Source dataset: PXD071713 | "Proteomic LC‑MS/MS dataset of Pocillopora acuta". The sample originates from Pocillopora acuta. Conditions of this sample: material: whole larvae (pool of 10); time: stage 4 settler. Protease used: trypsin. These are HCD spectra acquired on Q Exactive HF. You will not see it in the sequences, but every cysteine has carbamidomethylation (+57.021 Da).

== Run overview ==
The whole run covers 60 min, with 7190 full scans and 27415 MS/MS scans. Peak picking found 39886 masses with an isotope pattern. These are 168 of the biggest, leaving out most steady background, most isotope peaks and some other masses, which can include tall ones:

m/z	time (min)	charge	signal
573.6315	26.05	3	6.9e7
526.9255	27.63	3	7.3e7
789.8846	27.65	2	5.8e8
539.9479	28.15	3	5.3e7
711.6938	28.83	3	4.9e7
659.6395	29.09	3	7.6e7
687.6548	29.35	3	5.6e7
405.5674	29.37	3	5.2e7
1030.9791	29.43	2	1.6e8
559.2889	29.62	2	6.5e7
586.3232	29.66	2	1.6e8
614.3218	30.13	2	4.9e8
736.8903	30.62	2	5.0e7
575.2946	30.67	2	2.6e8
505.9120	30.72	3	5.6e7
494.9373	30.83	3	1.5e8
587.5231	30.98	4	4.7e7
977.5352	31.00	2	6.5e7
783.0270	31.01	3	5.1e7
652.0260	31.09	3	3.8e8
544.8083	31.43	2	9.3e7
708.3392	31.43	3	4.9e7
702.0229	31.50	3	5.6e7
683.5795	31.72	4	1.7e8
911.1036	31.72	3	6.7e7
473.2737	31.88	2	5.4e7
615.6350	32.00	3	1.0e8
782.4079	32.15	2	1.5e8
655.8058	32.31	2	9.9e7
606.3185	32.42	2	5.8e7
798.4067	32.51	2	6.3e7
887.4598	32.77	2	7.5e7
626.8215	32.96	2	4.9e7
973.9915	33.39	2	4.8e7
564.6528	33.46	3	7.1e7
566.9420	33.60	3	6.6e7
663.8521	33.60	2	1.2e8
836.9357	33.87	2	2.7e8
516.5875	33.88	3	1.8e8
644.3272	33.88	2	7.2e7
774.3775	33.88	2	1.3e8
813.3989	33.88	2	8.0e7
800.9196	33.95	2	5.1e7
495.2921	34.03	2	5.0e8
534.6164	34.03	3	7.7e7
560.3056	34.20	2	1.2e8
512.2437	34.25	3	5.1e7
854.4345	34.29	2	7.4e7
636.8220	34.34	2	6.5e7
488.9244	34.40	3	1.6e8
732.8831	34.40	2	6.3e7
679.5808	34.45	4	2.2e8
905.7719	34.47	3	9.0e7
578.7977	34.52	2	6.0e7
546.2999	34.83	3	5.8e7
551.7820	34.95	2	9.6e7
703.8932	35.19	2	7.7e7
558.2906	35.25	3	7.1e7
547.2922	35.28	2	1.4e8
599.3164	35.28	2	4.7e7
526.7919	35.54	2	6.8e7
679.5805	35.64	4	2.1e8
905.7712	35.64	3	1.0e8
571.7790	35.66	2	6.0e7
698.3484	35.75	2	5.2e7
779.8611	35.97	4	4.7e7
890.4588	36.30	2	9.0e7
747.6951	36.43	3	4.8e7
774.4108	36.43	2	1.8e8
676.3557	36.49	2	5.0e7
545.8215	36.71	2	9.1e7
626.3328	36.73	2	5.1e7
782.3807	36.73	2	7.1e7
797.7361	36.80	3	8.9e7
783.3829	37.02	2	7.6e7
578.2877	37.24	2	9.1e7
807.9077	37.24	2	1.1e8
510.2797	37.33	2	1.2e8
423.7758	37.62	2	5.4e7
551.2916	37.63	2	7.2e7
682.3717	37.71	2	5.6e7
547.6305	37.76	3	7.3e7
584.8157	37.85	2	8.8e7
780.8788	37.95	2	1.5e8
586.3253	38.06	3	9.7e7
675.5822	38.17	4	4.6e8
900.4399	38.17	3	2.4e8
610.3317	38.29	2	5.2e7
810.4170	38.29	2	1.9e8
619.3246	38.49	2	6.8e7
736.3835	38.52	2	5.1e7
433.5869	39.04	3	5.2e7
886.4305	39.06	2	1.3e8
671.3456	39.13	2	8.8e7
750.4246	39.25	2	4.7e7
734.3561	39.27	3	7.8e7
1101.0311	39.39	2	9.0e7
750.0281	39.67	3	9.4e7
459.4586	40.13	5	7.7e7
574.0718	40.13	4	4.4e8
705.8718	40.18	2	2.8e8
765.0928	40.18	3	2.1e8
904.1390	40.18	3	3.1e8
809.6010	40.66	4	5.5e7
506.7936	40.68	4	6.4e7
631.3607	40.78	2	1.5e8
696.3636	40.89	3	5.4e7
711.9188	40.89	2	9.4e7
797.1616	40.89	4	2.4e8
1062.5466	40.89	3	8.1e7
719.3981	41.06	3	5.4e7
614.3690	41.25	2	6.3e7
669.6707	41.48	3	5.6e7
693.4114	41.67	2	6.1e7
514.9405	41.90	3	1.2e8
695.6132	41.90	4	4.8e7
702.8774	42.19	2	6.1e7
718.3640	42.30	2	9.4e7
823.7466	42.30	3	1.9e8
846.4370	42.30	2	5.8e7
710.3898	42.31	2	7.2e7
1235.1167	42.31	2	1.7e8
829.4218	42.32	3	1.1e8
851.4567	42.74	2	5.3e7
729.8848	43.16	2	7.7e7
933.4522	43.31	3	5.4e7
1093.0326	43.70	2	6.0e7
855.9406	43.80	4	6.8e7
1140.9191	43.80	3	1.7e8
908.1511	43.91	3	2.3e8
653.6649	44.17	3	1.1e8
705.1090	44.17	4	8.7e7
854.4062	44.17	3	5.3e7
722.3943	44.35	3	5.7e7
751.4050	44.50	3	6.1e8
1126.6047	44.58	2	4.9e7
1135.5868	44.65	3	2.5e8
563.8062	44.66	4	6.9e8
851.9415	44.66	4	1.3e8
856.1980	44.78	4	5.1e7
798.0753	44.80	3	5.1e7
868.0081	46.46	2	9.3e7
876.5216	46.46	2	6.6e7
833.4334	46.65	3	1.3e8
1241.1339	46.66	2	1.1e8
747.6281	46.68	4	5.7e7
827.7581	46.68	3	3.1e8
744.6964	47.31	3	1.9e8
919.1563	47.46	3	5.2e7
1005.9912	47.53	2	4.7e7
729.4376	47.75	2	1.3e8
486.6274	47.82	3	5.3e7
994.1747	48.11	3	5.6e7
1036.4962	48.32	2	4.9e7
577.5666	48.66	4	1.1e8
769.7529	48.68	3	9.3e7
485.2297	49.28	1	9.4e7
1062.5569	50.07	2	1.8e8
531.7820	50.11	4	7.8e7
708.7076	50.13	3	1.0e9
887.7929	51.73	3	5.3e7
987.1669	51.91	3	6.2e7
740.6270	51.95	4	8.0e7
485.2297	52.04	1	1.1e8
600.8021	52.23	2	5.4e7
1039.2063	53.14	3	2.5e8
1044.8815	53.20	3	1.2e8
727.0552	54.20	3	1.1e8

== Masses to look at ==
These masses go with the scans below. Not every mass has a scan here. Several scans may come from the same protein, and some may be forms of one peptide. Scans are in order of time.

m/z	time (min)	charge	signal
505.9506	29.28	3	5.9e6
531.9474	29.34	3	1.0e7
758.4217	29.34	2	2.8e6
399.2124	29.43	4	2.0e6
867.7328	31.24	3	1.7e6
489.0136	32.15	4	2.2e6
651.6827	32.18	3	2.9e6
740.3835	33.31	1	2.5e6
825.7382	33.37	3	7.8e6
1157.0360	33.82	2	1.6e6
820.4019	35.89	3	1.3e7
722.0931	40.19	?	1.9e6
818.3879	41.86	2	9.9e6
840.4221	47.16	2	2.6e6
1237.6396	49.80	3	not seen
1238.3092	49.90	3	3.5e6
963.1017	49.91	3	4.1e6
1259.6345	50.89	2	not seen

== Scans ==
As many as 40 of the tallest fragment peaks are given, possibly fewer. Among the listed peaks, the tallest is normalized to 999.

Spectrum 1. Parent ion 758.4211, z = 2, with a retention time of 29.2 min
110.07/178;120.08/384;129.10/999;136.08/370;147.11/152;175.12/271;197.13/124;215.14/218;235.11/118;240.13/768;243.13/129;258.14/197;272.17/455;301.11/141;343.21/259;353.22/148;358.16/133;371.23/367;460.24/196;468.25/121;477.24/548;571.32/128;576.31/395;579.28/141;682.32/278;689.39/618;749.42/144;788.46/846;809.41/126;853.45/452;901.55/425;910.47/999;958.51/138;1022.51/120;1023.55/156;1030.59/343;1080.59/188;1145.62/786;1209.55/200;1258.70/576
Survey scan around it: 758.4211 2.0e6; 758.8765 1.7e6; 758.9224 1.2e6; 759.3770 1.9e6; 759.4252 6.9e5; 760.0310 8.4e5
Peaks accounted for: y1 +R = 175.12; y5 = 477.24; y6 +V = 576.31; y7 +L = 689.39; y8 +V = 788.46; y9 +I = 901.55; y10 +E = 1030.59; y11 +D = 1145.62; y12 +I = 1258.70; b2 +EK = 258.14; b3 +I = 371.23; b2-H2O = 240.13; b3-H2O = 353.22; b4-H2O = 468.25; prec-H2O++ = 749.42; internal EI-CO = 215.14; internal EI = 243.13; internal IDE = 358.16
Candidate: EKIDEIVLVGGSTR 0.99

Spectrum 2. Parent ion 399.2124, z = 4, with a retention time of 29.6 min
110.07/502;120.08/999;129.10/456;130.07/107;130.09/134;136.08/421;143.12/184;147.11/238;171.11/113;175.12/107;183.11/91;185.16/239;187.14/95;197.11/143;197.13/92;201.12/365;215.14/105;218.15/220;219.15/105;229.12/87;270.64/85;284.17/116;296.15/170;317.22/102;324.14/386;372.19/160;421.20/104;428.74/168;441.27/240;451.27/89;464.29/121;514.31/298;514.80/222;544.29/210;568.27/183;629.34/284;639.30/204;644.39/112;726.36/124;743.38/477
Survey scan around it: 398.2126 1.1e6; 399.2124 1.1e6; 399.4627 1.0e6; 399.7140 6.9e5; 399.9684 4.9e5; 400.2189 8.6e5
Peaks accounted for: y1 +K = 147.11; y5 = 514.31; y6 +D = 629.34; y7 +N = 743.38; y7++ = 372.19; y8++ +I = 428.74; b2 +HW = 324.14; b3 +P = 421.20; b4 +F = 568.27; b5 +A = 639.30; y1-H2O = 129.10; y1-NH3 = 130.09; y7-NH3 = 726.36; a2 = 296.15; internal AV-CO = 143.12; internal AV = 171.11; Imm-H = 110.07; Imm-F = 120.08
Candidate: HWPFAVINDGGRPK 0.99

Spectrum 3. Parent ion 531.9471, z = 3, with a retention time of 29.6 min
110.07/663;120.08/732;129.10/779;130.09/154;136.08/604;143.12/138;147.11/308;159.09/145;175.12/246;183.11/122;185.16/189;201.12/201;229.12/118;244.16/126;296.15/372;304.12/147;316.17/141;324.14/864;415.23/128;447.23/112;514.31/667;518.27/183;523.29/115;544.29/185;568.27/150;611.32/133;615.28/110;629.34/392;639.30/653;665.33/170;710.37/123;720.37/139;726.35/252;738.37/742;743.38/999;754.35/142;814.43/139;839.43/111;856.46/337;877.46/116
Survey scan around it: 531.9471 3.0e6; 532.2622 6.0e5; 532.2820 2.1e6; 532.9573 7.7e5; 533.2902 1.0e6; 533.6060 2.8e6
Same neutral mass as scan 2, at another charge and at about the same time. The peaks in common include that scan's b2, b4, b5, y1, y5, y6 and y7.
Peaks accounted for: y1 +K = 147.11; y2 +P = 244.16; y5 +GGR = 514.31; y6 +D = 629.34; y7 +N = 743.38; y8 +I = 856.46; b2 +HW = 324.14; b4 +PF = 568.27; b5 +A = 639.30; b6 +V = 738.37; y1-H2O = 129.10; y1-NH3 = 130.09; y7-NH3 = 726.35; y8-NH3 = 839.43; a2 = 296.15; a6 = 710.37; internal PFA = 316.17; internal PFAV = 415.23; Imm-H = 110.07; Imm-F = 120.08; Imm-W = 159.09
Candidate: HWPFAVINDGGRPK 0.99

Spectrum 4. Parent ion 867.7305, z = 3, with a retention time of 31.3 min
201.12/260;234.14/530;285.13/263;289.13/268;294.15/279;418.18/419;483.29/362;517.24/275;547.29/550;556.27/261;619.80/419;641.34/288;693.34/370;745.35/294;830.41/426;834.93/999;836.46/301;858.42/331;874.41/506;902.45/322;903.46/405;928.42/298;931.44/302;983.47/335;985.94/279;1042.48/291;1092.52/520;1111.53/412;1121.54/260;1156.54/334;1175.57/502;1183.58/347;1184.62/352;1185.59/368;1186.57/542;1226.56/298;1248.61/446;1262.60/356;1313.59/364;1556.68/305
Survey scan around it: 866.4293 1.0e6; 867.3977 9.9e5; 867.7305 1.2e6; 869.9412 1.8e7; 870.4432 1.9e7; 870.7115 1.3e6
Peaks accounted for: y2 +SK = 234.14; y8 = 983.47; y10 +GA = 1111.53; y10++ = 556.27; y11 +D = 1226.56; y12 +S = 1313.59; y14 +DQ = 1556.68; y16++ +WL = 928.42; y17++ +D = 985.94; y18++ +I = 1042.48; y20++ +EV = 1156.54; b2 +CK = 289.13; b3 +E = 418.18; b4 +V = 517.24; b6 +ID = 745.35; b7 +W = 931.44
Candidate: CKEVIDWLDQSDGASKEEFESK isolated at M+1 0.99

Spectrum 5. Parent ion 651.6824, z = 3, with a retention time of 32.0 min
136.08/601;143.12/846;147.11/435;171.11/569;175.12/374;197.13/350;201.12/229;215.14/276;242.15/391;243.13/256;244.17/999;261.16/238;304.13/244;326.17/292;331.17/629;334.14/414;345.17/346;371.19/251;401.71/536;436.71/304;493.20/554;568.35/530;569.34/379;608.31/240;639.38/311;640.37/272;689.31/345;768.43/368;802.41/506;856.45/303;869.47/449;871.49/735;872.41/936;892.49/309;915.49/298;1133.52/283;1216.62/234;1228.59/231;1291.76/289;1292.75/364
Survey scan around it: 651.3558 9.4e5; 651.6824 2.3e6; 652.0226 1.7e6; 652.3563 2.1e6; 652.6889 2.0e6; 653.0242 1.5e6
Peaks accounted for: y1 +K = 147.11; y2 +N = 261.16; y10 = 1228.59; y14++ = 856.45; b2 +IQ = 242.15; b3 +E = 371.19; Imm-Y = 136.08
Candidate: IQELLKDYFDGKELNK 0.90

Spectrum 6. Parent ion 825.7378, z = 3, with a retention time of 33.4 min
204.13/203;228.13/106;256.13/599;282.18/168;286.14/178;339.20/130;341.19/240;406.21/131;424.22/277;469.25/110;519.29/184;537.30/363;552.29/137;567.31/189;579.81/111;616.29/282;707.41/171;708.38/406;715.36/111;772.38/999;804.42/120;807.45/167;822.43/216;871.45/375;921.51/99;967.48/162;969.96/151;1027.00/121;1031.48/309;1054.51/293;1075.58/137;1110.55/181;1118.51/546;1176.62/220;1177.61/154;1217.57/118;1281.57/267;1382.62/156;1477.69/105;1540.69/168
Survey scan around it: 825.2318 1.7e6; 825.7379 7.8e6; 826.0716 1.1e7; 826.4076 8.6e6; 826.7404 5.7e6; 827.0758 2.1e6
Peaks accounted for: y2 +GK = 204.13; y3 +H = 341.19; y4 +Q = 469.25; y5 +M(ox) = 616.29; y6 +V = 715.36; y7 +G = 772.38; y8 +V = 871.45; y9 +C = 1031.48; y10 +S = 1118.51; y11 +Y = 1281.57; y12 +T = 1382.62; y14 +GT = 1540.69; y18++ = 969.96; y21++ +PAI = 1110.55; b3 +PGT = 256.13; b5 +PA = 424.22; b6 +I = 537.30; b8 +GI = 707.41; b9 +D = 822.43; y5-CH4SO = 552.29; y7-CH4SO = 708.38; y8-CH4SO = 807.45; y9-CH4SO = 967.48; y10-CH4SO = 1054.51; y11-CH4SO = 1217.57; b5-H2O = 406.21; b6-H2O = 519.29; b9-H2O = 804.42; b12-H2O = 1075.58; b13-H2O = 1176.62; a3 = 228.13; internal PAI = 282.18; internal GID = 286.14; internal PAIG = 339.20; internal PAIGID = 567.31
Candidate: PGTPAIGIDLGTTYSCVGVM(ox)QHGK 0.99

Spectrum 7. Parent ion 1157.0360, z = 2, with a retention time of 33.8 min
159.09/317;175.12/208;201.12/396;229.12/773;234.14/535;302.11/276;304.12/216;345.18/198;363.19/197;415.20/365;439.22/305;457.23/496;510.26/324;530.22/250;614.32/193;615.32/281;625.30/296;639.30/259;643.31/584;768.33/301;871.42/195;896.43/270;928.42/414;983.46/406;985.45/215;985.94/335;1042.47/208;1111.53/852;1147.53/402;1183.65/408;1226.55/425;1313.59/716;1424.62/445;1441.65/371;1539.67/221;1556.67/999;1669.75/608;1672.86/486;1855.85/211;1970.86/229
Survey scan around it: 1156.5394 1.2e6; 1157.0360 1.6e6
Peaks accounted for: y2 +SK = 234.14; y3 +E = 363.19; y4 +F = 510.26; y5 +E = 639.30; y6 +E = 768.33; y7 +K = 896.43; y8 +S = 983.46; y10 +GA = 1111.53; y11 +D = 1226.55; y12 +S = 1313.59; y13 +Q = 1441.65; y14 +D = 1556.67; y15 +L = 1669.75; y16 +W = 1855.85; y16++ = 928.42; y17 +D = 1970.86; y17++ = 985.94; y18++ +I = 1042.47; b2 +EV = 229.12; b4 +ID = 457.23; b5 +W = 643.31; b7 +LD = 871.42; y3-H2O = 345.18; y13-NH3 = 1424.62; b4-H2O = 439.22; b5-H2O = 625.30; a2 = 201.12; prec-H2O++ = 1147.53; internal DW = 302.11; internal IDW = 415.20; internal DWLD = 530.22; Imm-W = 159.09
Candidate: EVIDWLDQSDGASKEEFESK isolated at M+1 0.99

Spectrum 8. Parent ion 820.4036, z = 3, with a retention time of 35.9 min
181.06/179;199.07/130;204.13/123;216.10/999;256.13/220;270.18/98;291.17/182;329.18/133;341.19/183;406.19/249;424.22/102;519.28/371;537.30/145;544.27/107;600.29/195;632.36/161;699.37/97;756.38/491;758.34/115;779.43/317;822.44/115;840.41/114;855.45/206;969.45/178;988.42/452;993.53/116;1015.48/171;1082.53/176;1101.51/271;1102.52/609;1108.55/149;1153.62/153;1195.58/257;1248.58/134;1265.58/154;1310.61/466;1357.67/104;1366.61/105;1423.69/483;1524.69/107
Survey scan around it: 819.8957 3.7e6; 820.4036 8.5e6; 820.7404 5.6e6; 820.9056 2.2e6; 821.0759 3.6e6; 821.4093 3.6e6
Relative to scan 6, the neutral mass is about 16.00 Da lighter. The peaks in common include scan 6's b3, b5, b6, b9, y2 and y3. Moved by the same mass: that scan's y5 to 600.29, y6 to 699.37, y7 to 756.38, y8 to 855.45, y9 to 1015.48.
Peaks accounted for: y2 +GK = 204.13; y3 +H = 341.19; y5 +MQ = 600.29; y6 +V = 699.37; y7 +G = 756.38; y8 +V = 855.45; y9 +C = 1015.48; y10 +S = 1102.52; y11 +Y = 1265.58; y12 +T = 1366.61; y14 +GT = 1524.69; b3 +PGT = 256.13; b5 +PA = 424.22; b6 +I = 537.30; b9 +GID = 822.44
Candidate: PGTPAIGIDLGTTYSCVGVMQHGK 0.99

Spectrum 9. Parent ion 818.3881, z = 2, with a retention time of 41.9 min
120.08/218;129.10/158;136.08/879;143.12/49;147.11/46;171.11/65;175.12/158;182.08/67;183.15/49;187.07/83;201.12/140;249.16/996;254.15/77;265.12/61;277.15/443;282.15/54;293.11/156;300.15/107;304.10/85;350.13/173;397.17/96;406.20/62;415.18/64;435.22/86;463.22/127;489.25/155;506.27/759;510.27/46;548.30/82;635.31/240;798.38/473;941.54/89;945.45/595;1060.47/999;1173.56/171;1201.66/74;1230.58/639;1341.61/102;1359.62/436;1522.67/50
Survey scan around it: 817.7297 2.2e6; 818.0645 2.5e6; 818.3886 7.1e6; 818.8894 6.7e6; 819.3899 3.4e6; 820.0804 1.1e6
Peaks accounted for: y1 +R = 175.12; y4 +PFS = 506.27; y5 +E = 635.31; y6 +Y = 798.38; y7 +F = 945.45; y8 +D = 1060.47; y9 +I = 1173.56; y10 +G = 1230.58; y11 +E = 1359.62; y12 +Y = 1522.67; b2 +LY = 277.15; b3 +E = 406.20; b4 +G = 463.22; y4-NH3 = 489.25; y11-H2O = 1341.61; a2 = 249.16; a4 = 435.22; internal GI-CO = 143.12; internal GI = 171.11; internal EG = 187.07; internal YE-CO = 265.12; internal EGI-H2O = 282.15; internal YE = 293.11; internal EGI = 300.15; internal YEG = 350.13; internal EGID = 415.18; Imm-F = 120.08; Imm-Y = 136.08
Candidate: LYEGIDFYEPFSR 0.99

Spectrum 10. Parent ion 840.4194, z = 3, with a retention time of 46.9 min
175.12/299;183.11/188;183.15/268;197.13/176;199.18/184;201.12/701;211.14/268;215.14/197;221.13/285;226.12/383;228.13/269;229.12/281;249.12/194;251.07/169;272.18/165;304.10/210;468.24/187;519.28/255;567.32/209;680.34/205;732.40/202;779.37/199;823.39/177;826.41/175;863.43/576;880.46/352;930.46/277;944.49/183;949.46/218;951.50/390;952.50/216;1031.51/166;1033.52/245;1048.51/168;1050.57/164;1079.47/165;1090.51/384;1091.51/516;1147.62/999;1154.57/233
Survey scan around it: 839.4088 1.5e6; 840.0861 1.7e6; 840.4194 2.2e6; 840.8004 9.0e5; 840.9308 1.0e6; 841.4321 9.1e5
Peaks accounted for: y5 = 519.28; y7 +NV = 732.40; y8 +M = 863.43; y10 +GI = 1033.52
Candidate: GVPQIEVTFDVDAN(deam)GIMNVSAVDK 0.30; or GVPQIEVTFDVDANGIMNVSAVDK isolated at M+1 0.30

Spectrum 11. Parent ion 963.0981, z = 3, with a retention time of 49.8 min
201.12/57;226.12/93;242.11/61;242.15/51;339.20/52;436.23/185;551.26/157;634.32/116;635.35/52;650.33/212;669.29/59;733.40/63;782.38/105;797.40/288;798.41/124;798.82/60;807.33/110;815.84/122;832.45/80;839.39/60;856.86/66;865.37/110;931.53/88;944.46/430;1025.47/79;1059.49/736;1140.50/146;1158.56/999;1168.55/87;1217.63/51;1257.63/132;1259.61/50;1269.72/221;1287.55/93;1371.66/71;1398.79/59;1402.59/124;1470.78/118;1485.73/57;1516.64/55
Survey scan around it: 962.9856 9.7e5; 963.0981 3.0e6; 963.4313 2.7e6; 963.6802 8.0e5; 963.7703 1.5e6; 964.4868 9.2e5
Peaks accounted for: y3 +NFR = 436.23; y4 +D = 551.26; y5 +V = 650.33; y6 +F = 797.40; y7 +F = 944.46; y8 +D = 1059.49; y9 +V = 1158.56; y10 +V = 1257.63; y11 +N = 1371.66; b7 = 669.29; b8 +L = 782.38; b9 +G = 839.39; b11 +GE = 1025.47; b12 +D = 1140.50; b13 +F = 1287.55; b14 +D = 1402.59; b15 +N = 1516.64; b16++ +N = 815.84; b17++ +V = 865.37; b3-H2O = 242.11; b16-NH3++ = 807.33; b17-NH3++ = 856.86
Candidate: STAGNTHLGGEDFDNNVVDFFVDNFR 0.99

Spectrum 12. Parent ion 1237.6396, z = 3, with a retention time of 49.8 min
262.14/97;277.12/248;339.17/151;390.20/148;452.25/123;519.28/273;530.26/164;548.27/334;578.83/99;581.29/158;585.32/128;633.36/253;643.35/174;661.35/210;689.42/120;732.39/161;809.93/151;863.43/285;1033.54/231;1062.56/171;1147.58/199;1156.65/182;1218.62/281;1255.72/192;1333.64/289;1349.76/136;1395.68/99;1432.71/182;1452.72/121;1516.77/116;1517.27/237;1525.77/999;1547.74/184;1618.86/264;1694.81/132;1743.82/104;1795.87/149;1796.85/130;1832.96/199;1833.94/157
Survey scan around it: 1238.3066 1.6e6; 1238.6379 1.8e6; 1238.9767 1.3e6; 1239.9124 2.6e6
Peaks accounted for: y2 +DK = 262.14; y5 +SAV = 519.28; y7 +NV = 732.39; y8 +M = 863.43; y10 +GI = 1033.54; y11 +N = 1147.58; y12 +A = 1218.62; y13 +D = 1333.64; y14 +V = 1432.71; y15 +D = 1547.74; y16 +F = 1694.81; y17 +T = 1795.87; y29++ = 1525.77; b2 +FE = 277.12; b3 +L = 390.20; b5 +TG = 548.27; b6 +I = 661.35; b13 = 1349.76; y29-NH3++ = 1517.27; b5-H2O = 530.26; b6-H2O = 643.35; a6 = 633.36
Candidate: FELTGIPPAPR(me)GVPQIEVTFDVDANGIMNVSAVDK 0.35

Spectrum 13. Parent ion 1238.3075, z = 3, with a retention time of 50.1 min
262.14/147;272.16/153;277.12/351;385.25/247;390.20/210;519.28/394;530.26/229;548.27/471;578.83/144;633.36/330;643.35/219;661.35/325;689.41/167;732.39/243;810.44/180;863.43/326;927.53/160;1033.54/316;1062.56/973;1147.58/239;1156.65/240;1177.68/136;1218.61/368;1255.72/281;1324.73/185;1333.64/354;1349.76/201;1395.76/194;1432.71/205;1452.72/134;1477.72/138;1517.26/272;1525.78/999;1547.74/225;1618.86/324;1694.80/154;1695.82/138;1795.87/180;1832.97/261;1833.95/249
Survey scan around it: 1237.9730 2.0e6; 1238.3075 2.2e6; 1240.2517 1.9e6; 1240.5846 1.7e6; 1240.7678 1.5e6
Peaks accounted for: y2 +DK = 262.14; y5 +SAV = 519.28; y7 +NV = 732.39; y8 +M = 863.43; y10 +GI = 1033.54; y11 +N = 1147.58; y12 +A = 1218.61; y13 +D = 1333.64; y14 +V = 1432.71; y15 +D = 1547.74; y16 +F = 1694.80; y17 +T = 1795.87; b2 +FE = 277.12; b3 +L = 390.20; b5 +TG = 548.27; b6 +I = 661.35; b5-H2O = 530.26; b6-H2O = 643.35; a6 = 633.36
Candidate: FELTGIP(ox)PAPRGVPQIEVTFDVDANGIMNVSAVDK 0.25; or FELTGIPP(ox)APRGVPQIEVTFDVDANGIMNVSAVDK 0.25; or FELTGIPPAP(ox)RGVPQIEVTFDVDANGIMNVSAVDK 0.25; or FELTGIPPAPRGVP(ox)QIEVTFDVDANGIMNVSAVDK 0.20

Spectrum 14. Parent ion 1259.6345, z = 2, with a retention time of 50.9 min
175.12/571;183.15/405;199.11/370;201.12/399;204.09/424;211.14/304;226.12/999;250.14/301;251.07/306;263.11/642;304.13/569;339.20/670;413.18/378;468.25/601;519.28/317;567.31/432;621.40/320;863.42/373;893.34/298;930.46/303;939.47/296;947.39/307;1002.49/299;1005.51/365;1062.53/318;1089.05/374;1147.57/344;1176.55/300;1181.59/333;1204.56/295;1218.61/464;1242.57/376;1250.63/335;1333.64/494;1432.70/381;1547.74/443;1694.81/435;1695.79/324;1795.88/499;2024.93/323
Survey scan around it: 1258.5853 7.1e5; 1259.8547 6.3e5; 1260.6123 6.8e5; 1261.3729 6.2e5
Peaks accounted for: y5 = 519.28; y8 +MNV = 863.42; y11 +NGI = 1147.57; y12 +A = 1218.61; y13 +D = 1333.64; y14 +V = 1432.70; y15 +D = 1547.74; y16 +F = 1694.81; y17 +T = 1795.88; y22++ = 1181.59; y18-NH3++ = 939.47; prec-H2O++ = 1250.63; internal PQI = 339.20; internal PQIEV = 567.31
Candidate: GVPQIEVTFDVDANGIMNVSAVDK 0.90

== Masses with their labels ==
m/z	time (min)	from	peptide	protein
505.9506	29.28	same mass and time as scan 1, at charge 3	EKIDEIVLVGGSTR	Heat shock protein 70 (A0AAU9VQS2)
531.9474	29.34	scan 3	HWPFAVINDGGRPK	Heat shock protein 70 (A0AAU9VQS2)
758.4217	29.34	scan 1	EKIDEIVLVGGSTR	Heat shock protein 70 (A0AAU9VQS2)
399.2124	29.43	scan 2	HWPFAVINDGGRPK	Heat shock protein 70 (A0AAU9VQS2)
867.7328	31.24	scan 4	CKEVIDWLDQSDGASKEEFESK isolated at M+1	Heat shock protein 70 (A0AAU9VQS2)
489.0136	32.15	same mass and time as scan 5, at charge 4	IQELLKDYFDGKELNK	Heat shock protein 70 (A0AAU9VQS2)
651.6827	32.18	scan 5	IQELLKDYFDGKELNK	Heat shock protein 70 (A0AAU9VQS2)
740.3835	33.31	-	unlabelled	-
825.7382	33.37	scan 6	PGTPAIGIDLGTTYSCVGVM(ox)QHGK	Heat shock protein 70 (A0AAU9VQS2)
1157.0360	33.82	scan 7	EVIDWLDQSDGASKEEFESK isolated at M+1	Heat shock protein 70 (A0AAU9VQS2)
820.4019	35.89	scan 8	PGTPAIGIDLGTTYSCVGVMQHGK	Heat shock protein 70 (A0AAU9VQS2)
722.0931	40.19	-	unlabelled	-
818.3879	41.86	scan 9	LYEGIDFYEPFSR	Heat shock protein 70 (A0AAU9VQS2)
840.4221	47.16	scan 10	GVPQIEVTFDVDAN(deam)GIMNVSAVDK (only a guess)	Heat shock protein 70 (A0AAU9VQS2), if the peptide is right
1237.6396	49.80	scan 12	FELTGIPPAPR(me)GVPQIEVTFDVDANGIMNVSAVDK (only a guess)	Heat shock protein 70 (A0AAU9VQS2), if the peptide is right
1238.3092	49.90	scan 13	FELTGIP(ox)PAPRGVPQIEVTFDVDANGIMNVSAVDK (site uncertain)	Heat shock protein 70 (A0AAU9VQS2)
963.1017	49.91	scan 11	STAGNTHLGGEDFDNNVVDFFVDNFR	a variant or close relative of Heat shock protein 70 (A0AAU9VQS2)
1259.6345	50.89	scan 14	GVPQIEVTFDVDANGIMNVSAVDK	Heat shock protein 70 (A0AAU9VQS2)

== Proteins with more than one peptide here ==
- Scans 1, 2, 3, 4, 5, 6, 7, 8, 9, 11, 13 and 14: 10 peptides of Heat shock protein 70 (PMEA_00010932, A0AAU9VQS2, Pocillopora meandrina) or of its close relatives. Scans 10 and 12 may belong here too.